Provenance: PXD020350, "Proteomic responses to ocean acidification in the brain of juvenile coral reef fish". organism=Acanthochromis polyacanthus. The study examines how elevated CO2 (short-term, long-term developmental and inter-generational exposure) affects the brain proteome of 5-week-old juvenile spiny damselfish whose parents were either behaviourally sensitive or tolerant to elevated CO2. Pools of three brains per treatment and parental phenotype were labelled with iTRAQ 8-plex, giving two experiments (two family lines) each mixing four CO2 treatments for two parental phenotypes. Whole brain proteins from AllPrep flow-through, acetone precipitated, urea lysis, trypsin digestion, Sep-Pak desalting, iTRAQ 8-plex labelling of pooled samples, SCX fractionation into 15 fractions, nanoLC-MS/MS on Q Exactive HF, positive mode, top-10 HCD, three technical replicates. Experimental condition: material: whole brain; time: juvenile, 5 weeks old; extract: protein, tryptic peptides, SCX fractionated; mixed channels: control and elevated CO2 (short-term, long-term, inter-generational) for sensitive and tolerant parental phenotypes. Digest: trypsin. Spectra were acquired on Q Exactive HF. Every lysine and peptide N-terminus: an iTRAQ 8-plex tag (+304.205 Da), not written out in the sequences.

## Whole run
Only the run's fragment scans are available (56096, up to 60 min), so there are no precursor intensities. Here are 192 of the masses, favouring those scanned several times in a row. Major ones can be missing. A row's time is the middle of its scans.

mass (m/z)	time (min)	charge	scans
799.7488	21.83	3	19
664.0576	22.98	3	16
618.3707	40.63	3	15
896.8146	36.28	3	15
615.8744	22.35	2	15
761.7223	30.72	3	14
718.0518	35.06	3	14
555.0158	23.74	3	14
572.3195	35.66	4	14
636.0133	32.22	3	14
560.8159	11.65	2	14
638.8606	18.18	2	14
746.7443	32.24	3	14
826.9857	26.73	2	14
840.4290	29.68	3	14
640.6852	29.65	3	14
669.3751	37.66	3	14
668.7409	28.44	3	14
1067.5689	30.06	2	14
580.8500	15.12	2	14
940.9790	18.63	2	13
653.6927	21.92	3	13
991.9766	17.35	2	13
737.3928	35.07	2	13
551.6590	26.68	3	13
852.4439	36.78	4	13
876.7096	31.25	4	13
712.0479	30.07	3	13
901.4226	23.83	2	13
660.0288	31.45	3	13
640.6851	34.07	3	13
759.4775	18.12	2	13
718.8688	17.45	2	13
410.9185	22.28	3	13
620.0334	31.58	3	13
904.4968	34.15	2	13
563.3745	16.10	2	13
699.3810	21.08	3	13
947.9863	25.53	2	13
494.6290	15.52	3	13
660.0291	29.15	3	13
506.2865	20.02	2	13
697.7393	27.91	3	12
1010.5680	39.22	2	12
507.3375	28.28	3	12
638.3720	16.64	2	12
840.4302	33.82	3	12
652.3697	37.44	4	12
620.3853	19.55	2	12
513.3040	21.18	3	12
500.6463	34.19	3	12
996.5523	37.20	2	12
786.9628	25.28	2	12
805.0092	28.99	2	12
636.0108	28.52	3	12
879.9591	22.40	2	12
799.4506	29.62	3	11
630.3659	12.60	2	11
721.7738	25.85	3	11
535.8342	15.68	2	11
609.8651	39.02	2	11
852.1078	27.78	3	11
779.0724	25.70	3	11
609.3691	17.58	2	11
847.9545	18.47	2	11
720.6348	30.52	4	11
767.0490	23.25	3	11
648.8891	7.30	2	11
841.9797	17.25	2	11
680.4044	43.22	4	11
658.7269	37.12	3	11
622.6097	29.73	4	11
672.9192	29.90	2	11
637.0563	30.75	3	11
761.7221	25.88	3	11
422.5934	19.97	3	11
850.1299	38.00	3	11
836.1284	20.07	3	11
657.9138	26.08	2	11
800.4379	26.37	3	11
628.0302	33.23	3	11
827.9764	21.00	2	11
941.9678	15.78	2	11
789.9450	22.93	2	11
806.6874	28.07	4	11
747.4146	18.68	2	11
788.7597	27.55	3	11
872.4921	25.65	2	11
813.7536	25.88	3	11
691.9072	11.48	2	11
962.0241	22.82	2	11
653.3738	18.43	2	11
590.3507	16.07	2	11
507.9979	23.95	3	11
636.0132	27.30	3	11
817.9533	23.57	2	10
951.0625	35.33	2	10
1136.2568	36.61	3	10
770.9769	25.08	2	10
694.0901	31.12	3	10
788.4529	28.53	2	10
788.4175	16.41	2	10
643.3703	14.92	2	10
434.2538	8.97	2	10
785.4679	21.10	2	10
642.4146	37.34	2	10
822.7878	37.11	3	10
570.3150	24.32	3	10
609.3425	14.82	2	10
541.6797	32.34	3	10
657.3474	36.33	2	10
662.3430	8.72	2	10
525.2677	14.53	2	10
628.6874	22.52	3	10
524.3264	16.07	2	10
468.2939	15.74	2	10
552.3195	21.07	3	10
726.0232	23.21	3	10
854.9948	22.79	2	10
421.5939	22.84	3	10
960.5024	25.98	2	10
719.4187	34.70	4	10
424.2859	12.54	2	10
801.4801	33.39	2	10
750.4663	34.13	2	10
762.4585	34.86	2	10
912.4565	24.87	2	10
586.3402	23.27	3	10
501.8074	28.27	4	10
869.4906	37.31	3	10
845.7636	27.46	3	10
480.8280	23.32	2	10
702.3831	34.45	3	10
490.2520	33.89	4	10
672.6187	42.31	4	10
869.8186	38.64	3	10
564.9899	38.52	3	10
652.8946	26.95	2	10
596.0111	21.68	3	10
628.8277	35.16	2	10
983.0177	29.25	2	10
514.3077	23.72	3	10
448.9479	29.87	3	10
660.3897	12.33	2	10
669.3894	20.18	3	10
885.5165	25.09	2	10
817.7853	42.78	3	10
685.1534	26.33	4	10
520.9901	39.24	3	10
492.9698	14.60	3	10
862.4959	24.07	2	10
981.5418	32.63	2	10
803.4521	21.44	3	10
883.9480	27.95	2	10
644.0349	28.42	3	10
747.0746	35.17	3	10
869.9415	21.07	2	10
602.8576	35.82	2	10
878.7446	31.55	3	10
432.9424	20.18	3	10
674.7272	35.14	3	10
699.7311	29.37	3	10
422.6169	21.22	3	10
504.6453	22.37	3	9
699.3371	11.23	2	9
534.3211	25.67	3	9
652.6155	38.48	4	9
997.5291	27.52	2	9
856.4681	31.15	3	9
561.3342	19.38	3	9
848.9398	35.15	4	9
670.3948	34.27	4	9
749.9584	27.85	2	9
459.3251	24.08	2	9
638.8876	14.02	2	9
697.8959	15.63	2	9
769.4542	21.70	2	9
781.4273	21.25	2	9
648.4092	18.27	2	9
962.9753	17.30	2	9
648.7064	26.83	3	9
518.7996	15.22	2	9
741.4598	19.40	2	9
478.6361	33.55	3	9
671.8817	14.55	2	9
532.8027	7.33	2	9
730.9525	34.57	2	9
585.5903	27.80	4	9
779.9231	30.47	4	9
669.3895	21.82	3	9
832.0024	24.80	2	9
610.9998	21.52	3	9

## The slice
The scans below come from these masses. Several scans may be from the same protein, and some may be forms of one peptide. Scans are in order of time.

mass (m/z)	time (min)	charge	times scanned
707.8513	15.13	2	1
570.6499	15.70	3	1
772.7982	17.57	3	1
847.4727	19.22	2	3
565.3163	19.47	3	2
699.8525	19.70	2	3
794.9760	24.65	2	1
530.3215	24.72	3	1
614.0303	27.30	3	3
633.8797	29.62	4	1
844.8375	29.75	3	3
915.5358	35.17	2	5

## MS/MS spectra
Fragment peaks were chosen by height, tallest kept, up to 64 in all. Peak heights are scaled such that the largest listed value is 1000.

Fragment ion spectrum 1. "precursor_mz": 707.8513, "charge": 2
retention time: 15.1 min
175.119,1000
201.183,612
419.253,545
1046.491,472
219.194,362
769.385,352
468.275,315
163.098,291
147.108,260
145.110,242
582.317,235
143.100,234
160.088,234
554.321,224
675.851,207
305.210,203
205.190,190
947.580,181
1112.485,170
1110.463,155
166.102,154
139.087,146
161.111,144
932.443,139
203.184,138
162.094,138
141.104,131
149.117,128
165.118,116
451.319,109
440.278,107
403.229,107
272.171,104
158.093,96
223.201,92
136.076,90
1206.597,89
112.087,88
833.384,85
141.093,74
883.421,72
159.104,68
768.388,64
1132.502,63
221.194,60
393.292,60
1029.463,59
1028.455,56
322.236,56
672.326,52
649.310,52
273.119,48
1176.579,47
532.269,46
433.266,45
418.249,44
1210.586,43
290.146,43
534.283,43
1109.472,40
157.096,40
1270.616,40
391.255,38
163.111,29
Rank 1: NYPGM[Oxidation]ELDR (very high)
Source protein: Heterochromatin protein 1-binding protein 3 (A0A3Q1EXL8)
Peak assignments: immonium R-NH3 112.087 | immonium Y 136.076 | y1-NH3 158.093 | y1 175.119 | y2-NH3 273.119 | y2 290.146 | intact tag 305.210 | a1 391.255 | y3 403.229 | b1 419.253 | y4 532.269 | a2 554.321 | b2 582.317 | y6-CH4SO 672.326 | precursor-CH4SO^2+ 675.851 | y7-CH4SO 769.385 | y7 833.384 | b5 883.421 | y8-CH4SO 932.443 | b8-CH4SO 1176.579

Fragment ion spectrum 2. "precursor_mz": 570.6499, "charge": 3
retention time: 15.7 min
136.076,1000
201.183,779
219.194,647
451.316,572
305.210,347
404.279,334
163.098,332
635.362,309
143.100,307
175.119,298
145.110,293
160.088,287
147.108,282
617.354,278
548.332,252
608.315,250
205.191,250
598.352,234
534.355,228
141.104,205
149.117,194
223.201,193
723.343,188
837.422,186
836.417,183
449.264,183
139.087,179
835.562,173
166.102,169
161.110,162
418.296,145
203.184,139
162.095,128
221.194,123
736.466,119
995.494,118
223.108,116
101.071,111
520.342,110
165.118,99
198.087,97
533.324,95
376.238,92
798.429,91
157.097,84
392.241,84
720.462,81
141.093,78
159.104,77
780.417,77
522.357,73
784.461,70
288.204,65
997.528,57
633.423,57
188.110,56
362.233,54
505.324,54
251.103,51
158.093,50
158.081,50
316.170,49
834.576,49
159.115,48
Rank 1: SGVSYQSVM[Oxidation]K (very high)
Source protein: Heterochromatin protein 1-binding protein 3 (A0A3Q1EXL8)
Peak assignments: immonium Q 101.071 | immonium Y 136.076 | intact tag 305.210 | b1 392.241 | b2 449.264 | y1 451.316 | a3 520.342 | y2-CH4SO 534.355 | b3 548.332 | y2 598.352 | b4-H2O 617.354 | y3-CH4SO 633.423 | b4 635.362 | b5-H2O 780.417 | y4 784.461 | b5 798.429 | b7-H2O 995.494

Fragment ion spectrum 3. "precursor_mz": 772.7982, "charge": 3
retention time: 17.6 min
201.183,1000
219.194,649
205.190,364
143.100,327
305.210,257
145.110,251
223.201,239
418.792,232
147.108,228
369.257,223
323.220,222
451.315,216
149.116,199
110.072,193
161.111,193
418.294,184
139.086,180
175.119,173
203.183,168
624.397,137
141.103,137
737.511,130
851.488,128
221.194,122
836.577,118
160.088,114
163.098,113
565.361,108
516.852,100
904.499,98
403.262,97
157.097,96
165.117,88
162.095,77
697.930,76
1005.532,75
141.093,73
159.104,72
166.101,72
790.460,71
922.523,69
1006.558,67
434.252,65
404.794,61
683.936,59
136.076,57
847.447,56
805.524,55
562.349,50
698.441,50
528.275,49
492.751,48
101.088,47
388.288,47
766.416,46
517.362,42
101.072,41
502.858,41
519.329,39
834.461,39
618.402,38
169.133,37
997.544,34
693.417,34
Rank 1: KVPVTNFAGTQNK (very high)
Source protein: Heterochromatin protein 1-binding protein 3 (A0A3Q1EXL8)
Peak assignments: immonium Q 101.072 | intact tag 305.210 | b1^2+ 369.257 | b2^2+ 418.792 | y1 451.315 | b4^2+ 516.852 | y2 565.361 | b6^2+ 624.397 | y3 693.417 | b7^2+ 697.930 | b1 737.511 | y5-NH3 834.461 | b2 836.577 | y5 851.488 | y6 922.523

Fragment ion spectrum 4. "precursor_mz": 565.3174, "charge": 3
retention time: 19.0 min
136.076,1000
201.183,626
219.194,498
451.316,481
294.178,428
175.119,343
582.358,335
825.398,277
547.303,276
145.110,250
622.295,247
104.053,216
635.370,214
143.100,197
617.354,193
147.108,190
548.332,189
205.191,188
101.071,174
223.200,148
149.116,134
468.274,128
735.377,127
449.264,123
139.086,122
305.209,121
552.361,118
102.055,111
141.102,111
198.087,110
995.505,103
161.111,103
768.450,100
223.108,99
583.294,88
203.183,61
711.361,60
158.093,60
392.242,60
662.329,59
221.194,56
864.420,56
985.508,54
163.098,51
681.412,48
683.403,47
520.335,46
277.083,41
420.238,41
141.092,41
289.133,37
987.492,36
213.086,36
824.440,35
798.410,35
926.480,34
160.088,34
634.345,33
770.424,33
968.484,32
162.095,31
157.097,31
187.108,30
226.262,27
Compared with scan 2, the neutral mass is about 16.00 Da lighter. Recurring here: scan 2's b1, b2, b3, b4 and y1. Shifted by that mass: scan 2's y2 to 582.358, y4 to 768.450.
Rank 1: SGVSYQSVMK (very high)
Source protein: Heterochromatin protein 1-binding protein 3 (A0A3Q1EXL8)
Peak assignments: immonium Q 101.071 | immonium M 104.053 | immonium Y 136.076 | intact tag 305.209 | b1 392.242 | b2 449.264 | y1 451.316 | a3 520.335 | b3 548.332 | y2 582.358 | b4-H2O 617.354 | b4 635.370 | y4 768.450 | b6 926.480 | b7-H2O 995.505
Likely interfering peptide: SDDIEM[Oxidation]MTK [z=3] - y2 552.361 | b3 622.295 | y3 683.403 | b4 735.377 | b5 864.420

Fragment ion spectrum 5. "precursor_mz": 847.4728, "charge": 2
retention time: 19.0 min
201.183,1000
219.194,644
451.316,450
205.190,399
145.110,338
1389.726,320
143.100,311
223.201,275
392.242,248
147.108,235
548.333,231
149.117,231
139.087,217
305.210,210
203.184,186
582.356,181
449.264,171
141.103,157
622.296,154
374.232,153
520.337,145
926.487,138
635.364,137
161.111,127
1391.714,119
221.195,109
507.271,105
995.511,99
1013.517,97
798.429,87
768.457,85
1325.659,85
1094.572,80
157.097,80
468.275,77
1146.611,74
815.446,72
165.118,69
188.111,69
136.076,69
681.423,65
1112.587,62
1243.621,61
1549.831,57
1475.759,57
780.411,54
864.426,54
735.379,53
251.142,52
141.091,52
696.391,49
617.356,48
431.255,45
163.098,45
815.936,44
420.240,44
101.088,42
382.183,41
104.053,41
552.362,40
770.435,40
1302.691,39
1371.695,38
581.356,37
The same neutral mass as scan 4, at another charge and at about the same time. Shared peaks include scan 4's b1, b2, b3, b4, b6, y1, y2 and y4.
Rank 1: SGVSYQSVMK (very high)
Source protein: Heterochromatin protein 1-binding protein 3 (A0A3Q1EXL8)
Peak assignments: immonium M 104.053 | immonium Y 136.076 | intact tag 305.210 | b1 392.242 | b2-H2O 431.255 | b2 449.264 | y1 451.316 | a3 520.337 | b3 548.333 | y2 582.356 | b4-H2O 617.356 | b4 635.364 | y3 681.423 | y4 768.457 | a5 770.435 | b5-H2O 780.411 | b5 798.429 | b6 926.487 | b7-H2O 995.511 | b7 1013.517 | b8-H2O 1094.572 | b8 1112.587 | y7 1146.611 | b9 1243.621 | y9 1302.691

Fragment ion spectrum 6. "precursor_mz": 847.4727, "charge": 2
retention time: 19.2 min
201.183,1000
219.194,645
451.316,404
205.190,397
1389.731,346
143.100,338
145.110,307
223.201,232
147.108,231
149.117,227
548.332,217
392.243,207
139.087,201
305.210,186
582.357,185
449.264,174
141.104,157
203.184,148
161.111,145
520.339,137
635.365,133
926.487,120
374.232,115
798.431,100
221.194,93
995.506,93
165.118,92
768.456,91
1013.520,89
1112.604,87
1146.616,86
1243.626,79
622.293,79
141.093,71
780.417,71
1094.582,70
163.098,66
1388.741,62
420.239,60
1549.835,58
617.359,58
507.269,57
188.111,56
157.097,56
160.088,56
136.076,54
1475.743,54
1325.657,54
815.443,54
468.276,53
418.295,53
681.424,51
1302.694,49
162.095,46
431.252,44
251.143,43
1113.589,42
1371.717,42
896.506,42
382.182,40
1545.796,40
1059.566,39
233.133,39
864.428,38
The same precursor as scan 5 and at about the same time. Recurring here: that scan's b7, b9, y1, y2, y3, y4, y7 and y9.
Rank 1: SGVSYQSVMK (very high)
Source protein: Heterochromatin protein 1-binding protein 3 (A0A3Q1EXL8)
Peak assignments: immonium Y 136.076 | intact tag 305.210 | b1 392.243 | b2-H2O 431.252 | b2 449.264 | y1 451.316 | a3 520.339 | b3 548.332 | y2 582.357 | b4-H2O 617.359 | b4 635.365 | y3 681.424 | y4 768.456 | b5-H2O 780.417 | b5 798.431 | y5 896.506 | b6 926.487 | b7-H2O 995.506 | b7 1013.520 | b8-H2O 1094.582 | y7 1146.616 | b9 1243.626 | y9 1302.694

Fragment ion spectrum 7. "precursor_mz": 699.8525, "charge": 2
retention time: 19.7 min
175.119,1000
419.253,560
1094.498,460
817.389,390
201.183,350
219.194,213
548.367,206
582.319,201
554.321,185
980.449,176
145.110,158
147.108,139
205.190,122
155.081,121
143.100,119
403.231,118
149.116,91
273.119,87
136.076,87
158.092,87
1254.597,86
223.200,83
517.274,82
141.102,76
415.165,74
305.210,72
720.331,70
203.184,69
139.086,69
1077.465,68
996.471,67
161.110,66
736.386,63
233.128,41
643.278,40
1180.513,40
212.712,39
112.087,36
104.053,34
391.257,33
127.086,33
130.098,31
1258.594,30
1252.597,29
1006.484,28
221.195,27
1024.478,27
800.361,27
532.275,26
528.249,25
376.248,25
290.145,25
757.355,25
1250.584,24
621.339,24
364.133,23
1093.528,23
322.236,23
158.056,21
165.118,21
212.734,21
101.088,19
Compared with scan 1, the neutral mass is about 16.00 Da lighter. The peaks in common include scan 1's b1, b2, y1, y2, y3 and y4. Moved by the same mass: scan 1's y7 to 817.389.
Rank 1: NYPGMELDR (very high)
Source protein: Heterochromatin protein 1-binding protein 3 (A0A3Q1EXL8)
Peak assignments: immonium M 104.053 | immonium R-NH3 112.087 | internal PG-CO 127.086 | immonium Y 136.076 | internal PG 155.081 | y1-NH3 158.092 | y1 175.119 | y2-NH3 273.119 | y2 290.145 | intact tag 305.210 | a1 391.257 | y3 403.231 | internal PGME 415.165 | b1 419.253 | internal PGMEL 528.249 | y4 532.275 | a2 554.321 | b2 582.319 | internal PGMELD 643.278 | y6 720.331 | b4 736.386 | y7-NH3 800.361 | y7 817.389 | y8 980.449 | b6 996.471

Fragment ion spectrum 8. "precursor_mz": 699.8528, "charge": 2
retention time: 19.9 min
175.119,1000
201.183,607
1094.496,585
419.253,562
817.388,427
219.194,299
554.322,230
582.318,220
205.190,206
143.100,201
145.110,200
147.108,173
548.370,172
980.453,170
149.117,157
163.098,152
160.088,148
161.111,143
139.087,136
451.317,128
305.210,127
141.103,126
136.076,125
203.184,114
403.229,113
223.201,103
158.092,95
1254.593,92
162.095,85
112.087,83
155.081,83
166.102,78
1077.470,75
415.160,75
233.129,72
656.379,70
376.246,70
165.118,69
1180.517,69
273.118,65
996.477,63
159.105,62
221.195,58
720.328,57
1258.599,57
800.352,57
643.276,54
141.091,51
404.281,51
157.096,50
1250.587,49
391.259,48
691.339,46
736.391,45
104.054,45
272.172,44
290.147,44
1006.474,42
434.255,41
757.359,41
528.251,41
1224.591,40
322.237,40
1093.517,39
The same precursor as scan 7 and at about the same time. Shared peaks include scan 7's b4, b6, y1, y2, y3, y6, y7 and y8.
Rank 1: NYPGMELDR (very high)
Source protein: Heterochromatin protein 1-binding protein 3 (A0A3Q1EXL8)
Peak assignments: immonium M 104.054 | immonium R-NH3 112.087 | immonium Y 136.076 | y1-NH3 158.092 | y1 175.119 | y2-NH3 273.118 | y2 290.147 | intact tag 305.210 | a1 391.259 | y3 403.229 | b1 419.253 | internal PGMEL 528.251 | a2 554.322 | b2 582.318 | internal PGMELD 643.276 | precursor-NH3^2+ 691.339 | y6 720.328 | b4 736.391 | y7-NH3 800.352 | y7 817.388 | y8 980.453 | b6 996.477 | b8 1224.591

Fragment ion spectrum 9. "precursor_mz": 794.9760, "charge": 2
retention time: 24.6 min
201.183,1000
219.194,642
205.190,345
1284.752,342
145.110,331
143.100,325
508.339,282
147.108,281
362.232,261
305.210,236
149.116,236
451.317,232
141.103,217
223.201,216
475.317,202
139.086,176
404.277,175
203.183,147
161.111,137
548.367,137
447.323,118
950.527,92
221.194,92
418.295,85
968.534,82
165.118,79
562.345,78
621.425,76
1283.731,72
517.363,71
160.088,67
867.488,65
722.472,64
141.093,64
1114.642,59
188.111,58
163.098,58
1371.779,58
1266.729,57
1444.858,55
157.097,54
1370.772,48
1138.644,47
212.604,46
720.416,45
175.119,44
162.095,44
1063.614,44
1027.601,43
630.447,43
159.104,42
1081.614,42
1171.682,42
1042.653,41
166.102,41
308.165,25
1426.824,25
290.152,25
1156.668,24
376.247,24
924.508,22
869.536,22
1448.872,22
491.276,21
Rank 1: GLSGTFTIGK (very high)
Source protein: Heterochromatin protein 1-binding protein 3 (A0A3Q1EXL8)
Peak assignments: intact tag 305.210 | b1 362.232 | a2 447.323 | y1 451.317 | b2 475.317 | y2 508.339 | b3 562.345 | y3 621.425 | b5 720.416 | y4 722.472 | b6 867.488 | y5 869.536 | b7-H2O 950.527 | b7 968.534 | y7 1027.601 | b8-H2O 1063.614 | b8 1081.614 | y8 1114.642 | b9 1138.644

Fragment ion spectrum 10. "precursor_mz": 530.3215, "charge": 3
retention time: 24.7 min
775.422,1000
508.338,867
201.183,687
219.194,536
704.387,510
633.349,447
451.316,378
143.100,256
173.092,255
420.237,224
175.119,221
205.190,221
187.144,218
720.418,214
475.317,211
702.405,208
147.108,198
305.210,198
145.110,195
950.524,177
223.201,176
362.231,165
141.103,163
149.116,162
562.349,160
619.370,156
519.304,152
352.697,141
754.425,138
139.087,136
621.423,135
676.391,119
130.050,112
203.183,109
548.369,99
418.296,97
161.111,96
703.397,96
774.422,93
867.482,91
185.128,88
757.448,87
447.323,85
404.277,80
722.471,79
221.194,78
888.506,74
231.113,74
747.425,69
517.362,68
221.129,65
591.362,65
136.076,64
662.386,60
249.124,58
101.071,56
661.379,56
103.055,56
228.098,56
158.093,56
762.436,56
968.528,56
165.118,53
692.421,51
Same neutral mass as scan 9, at another charge and at about the same time. Recurring here: that scan's b3, b5, b6, b7, y1, y2, y3 and y4.
Rank 1: GLSGTFTIGK (very high)
Source protein: Heterochromatin protein 1-binding protein 3 (A0A3Q1EXL8)
Peak assignments: intact tag 305.210 | b1 362.231 | a2 447.323 | y1 451.316 | b2 475.317 | y2 508.338 | b3 562.349 | b4 619.370 | y3 621.423 | a5 692.421 | b5-H2O 702.405 | b5 720.418 | y4 722.471 | b6 867.482 | b7-H2O 950.524 | b7 968.528

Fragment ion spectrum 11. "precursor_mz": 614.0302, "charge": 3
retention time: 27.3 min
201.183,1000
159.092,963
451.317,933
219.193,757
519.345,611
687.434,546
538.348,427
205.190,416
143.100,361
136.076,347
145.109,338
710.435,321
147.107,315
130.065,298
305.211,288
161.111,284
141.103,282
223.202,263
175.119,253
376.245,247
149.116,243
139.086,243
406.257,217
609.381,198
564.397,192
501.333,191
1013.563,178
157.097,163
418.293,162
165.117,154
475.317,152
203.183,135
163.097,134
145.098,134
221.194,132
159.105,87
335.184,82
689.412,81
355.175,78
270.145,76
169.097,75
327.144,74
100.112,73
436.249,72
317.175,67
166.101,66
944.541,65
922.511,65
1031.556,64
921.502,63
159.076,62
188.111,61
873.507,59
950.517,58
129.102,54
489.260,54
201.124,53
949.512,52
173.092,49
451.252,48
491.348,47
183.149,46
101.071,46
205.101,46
Rank 1: TIPAWASVTASK (very high)
Source protein: Heterochromatin protein 1-binding protein 3 (A0A3Q1EXL8)
Peak assignments: immonium W 159.092 | intact tag 305.211 | internal PAW 355.175 | b1 406.257 | y1 451.317 | a2 491.348 | b2-H2O 501.333 | b2 519.345 | y2 538.348 | y3 609.381 | b4 687.434 | y4 710.435 | b5 873.507 | b6 944.541 | b7-H2O 1013.563

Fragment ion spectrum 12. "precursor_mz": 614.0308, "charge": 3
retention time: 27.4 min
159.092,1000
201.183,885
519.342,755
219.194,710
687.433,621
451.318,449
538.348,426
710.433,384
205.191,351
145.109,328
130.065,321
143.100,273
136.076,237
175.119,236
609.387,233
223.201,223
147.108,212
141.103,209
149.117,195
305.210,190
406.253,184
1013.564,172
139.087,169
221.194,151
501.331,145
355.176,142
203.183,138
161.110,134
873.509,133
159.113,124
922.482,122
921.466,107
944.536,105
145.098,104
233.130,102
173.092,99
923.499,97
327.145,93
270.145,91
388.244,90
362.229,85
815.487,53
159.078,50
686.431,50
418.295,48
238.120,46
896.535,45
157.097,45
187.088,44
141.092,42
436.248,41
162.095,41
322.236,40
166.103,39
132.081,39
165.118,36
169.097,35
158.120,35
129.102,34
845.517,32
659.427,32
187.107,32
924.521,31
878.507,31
Same precursor as scan 11 and at about the same time. Shared peaks include scan 11's b2, b4, b5, b6, y1, y2, y3 and y4.
Rank 1: TIPAWASVTASK (very high)
Source protein: Heterochromatin protein 1-binding protein 3 (A0A3Q1EXL8)
Peak assignments: immonium W 159.092 | intact tag 305.210 | internal PAW 355.176 | b1 406.253 | y1 451.318 | b2-H2O 501.331 | b2 519.342 | y2 538.348 | y3 609.387 | b4 687.433 | y4 710.433 | a5 845.517 | b5 873.509 | y6 896.535 | b6 944.536 | b7-H2O 1013.564

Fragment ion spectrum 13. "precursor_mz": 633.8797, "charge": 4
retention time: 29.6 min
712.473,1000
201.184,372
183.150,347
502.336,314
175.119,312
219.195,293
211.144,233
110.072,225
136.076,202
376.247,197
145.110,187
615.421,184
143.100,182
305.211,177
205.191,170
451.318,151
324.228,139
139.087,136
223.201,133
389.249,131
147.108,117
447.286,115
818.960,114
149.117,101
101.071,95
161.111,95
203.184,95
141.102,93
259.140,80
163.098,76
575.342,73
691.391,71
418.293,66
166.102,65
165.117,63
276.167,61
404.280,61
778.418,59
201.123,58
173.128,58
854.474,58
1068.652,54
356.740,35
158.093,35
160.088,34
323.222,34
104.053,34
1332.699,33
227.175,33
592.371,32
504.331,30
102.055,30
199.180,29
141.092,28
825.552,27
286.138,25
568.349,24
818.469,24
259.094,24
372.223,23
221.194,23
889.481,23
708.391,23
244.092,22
Rank 1: AAQKQESLGDALPLIITR (very high)
Source protein: Heterochromatin protein 1-binding protein 3 (A0A3Q1EXL8)
Peak assignments: immonium Q 101.071 | immonium E 102.055 | y1-NH3 158.093 | y1 175.119 | internal GDA 244.092 | y2-NH3 259.140 | y2 276.167 | internal LGD 286.138 | intact tag 305.211 | internal LPL 324.228 | y6^2+ 356.740 | y3-NH3 372.223 | b1 376.247 | y3 389.249 | y7-H2O^2+ 404.280 | b2 447.286 | y4 502.336 | b4^2+ 504.331 | b5^2+ 568.349 | b3 575.342 | y5 615.421 | y6 712.473 | internal QKQE 818.469 | b10^2+ 818.960 | y7 825.552 | b11^2+ 854.474 | y10 1068.652

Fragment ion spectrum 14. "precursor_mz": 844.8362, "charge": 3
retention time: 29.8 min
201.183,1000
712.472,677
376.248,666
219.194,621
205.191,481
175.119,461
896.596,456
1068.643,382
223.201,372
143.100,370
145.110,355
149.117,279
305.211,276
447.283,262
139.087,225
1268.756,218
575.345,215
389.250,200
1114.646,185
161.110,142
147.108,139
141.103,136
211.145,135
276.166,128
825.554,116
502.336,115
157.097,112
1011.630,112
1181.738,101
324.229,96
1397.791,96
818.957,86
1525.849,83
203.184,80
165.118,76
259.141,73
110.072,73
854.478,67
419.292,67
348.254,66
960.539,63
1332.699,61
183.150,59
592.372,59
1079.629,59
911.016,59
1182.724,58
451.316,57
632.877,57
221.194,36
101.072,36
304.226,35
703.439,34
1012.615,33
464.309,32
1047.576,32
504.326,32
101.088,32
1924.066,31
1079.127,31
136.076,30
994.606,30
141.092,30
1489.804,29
Same neutral mass as scan 13, at another charge and at about the same time. Recurring here: that scan's b11^2+, y1, y2, y3, y4, y6, y7 and y10.
Rank 1: AAQKQESLGDALPLIITR (very high)
Source protein: Heterochromatin protein 1-binding protein 3 (A0A3Q1EXL8)
Peak assignments: immonium Q 101.072 | y1 175.119 | internal LP-CO 183.150 | internal LP 211.145 | y2-NH3 259.141 | y2 276.166 | intact tag 305.211 | internal LPL 324.229 | a1 348.254 | b1 376.248 | y3 389.250 | a2 419.292 | b2 447.283 | y4 502.336 | b4^2+ 504.326 | b3 575.345 | b6^2+ 632.877 | y6 712.472 | b10^2+ 818.957 | y7 825.554 | b11^2+ 854.478 | y8 896.596 | b12^2+ 911.016 | y9-NH3 994.606 | y9 1011.630 | y10 1068.643 | y17^2+ 1079.127 | y17^2+ isotope 1079.629 | y11 1181.738 | y12 1268.756 | y13 1397.791 | y14 1525.849

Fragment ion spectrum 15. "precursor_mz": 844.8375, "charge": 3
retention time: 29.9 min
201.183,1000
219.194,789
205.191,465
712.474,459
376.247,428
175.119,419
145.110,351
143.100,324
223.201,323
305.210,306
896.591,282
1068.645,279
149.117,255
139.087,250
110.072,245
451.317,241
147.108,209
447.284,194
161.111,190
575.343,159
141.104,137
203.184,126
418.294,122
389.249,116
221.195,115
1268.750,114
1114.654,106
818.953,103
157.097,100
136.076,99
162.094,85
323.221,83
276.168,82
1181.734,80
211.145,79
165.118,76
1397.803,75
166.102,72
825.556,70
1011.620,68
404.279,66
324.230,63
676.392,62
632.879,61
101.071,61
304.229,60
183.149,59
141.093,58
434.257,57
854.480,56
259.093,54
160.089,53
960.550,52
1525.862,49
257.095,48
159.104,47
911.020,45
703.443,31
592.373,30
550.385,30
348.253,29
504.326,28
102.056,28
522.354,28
The same neutral mass as scan 13, at another charge and at about the same time. Recurring here: scan 13's b10^2+, b11^2+, y1, y2, y3, y6, y7 and y10.
Rank 1: AAQKQESLGDALPLIITR (very high)
Source protein: Heterochromatin protein 1-binding protein 3 (A0A3Q1EXL8)
Peak assignments: immonium Q 101.071 | immonium E 102.056 | y1 175.119 | y2 276.168 | internal LPL 324.230 | a1 348.253 | b1 376.247 | y3 389.249 | y7-H2O^2+ 404.279 | b2 447.284 | b4^2+ 504.326 | b3 575.343 | b6^2+ 632.879 | b7^2+ 676.392 | y6 712.474 | b10^2+ 818.953 | y7 825.556 | b11^2+ 854.480 | y8 896.591 | b12^2+ 911.020 | y9 1011.620 | y10 1068.645 | y11 1181.734 | y12 1268.750 | y13 1397.803 | y14 1525.862

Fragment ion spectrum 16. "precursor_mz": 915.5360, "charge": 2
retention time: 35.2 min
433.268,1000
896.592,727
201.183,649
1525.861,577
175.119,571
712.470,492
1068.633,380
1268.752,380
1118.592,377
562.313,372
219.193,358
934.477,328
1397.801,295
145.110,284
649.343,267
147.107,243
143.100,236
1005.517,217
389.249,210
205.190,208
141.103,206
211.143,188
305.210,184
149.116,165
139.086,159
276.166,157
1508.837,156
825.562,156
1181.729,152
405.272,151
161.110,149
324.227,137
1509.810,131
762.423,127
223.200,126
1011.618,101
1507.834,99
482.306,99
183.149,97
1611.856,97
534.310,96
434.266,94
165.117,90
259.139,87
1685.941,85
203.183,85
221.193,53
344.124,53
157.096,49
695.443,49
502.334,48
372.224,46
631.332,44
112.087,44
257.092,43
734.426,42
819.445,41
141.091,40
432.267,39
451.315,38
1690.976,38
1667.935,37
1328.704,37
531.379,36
Relative to scan 14, the neutral mass is about 702.43 Da lighter. Recurring here: that scan's y6, y7, y8, y9, y10, y11, y12 and y13.
Rank 1: QESLGDALPLIITR (very high)
Source protein: Heterochromatin protein 1-binding protein 3 (A0A3Q1EXL8)
Peak assignments: immonium R-NH3 112.087 | y1 175.119 | internal LP-CO 183.149 | internal LP 211.143 | y2-NH3 259.139 | y2 276.166 | intact tag 305.210 | internal LPL 324.227 | y3-NH3 372.224 | y3 389.249 | a1 405.272 | b1 433.268 | y4 502.334 | b2 562.313 | b3-H2O 631.332 | b3 649.343 | y6-NH3 695.443 | y6 712.470 | b4 762.423 | b5 819.445 | y7 825.562 | y8 896.592 | b6 934.477 | b7 1005.517 | y9 1011.618 | y10 1068.633 | b8 1118.592 | y11 1181.729 | y12 1268.752 | y13 1397.801

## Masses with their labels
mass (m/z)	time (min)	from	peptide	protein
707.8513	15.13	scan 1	NYPGM[Oxidation]ELDR	Heterochromatin protein 1-binding protein 3 (A0A3Q1EXL8)
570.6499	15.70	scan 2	SGVSYQSVM[Oxidation]K	Heterochromatin protein 1-binding protein 3 (A0A3Q1EXL8)
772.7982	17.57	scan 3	KVPVTNFAGTQNK	Heterochromatin protein 1-binding protein 3 (A0A3Q1EXL8)
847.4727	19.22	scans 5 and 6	SGVSYQSVMK	Heterochromatin protein 1-binding protein 3 (A0A3Q1EXL8)
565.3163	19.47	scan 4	SGVSYQSVMK	Heterochromatin protein 1-binding protein 3 (A0A3Q1EXL8)
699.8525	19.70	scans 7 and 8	NYPGMELDR	Heterochromatin protein 1-binding protein 3 (A0A3Q1EXL8)
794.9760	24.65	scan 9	GLSGTFTIGK	Heterochromatin protein 1-binding protein 3 (A0A3Q1EXL8)
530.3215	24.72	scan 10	GLSGTFTIGK	Heterochromatin protein 1-binding protein 3 (A0A3Q1EXL8)
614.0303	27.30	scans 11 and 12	TIPAWASVTASK	Heterochromatin protein 1-binding protein 3 (A0A3Q1EXL8)
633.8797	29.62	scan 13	AAQKQESLGDALPLIITR	Heterochromatin protein 1-binding protein 3 (A0A3Q1EXL8)
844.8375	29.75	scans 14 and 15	AAQKQESLGDALPLIITR	Heterochromatin protein 1-binding protein 3 (A0A3Q1EXL8)
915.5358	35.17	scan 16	QESLGDALPLIITR	Heterochromatin protein 1-binding protein 3 (A0A3Q1EXL8)

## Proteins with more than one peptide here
- Scans 1, 2, 3, 4, 5, 6, 7, 8, 9, 10, 11, 12, 13, 14, 15 and 16: 7 peptides of Heterochromatin protein 1-binding protein 3 (A0A3Q1EXL8). These scans cover residues 122-146, 162-171, 176-184, 209-218 and 226-243 of its 642 residues.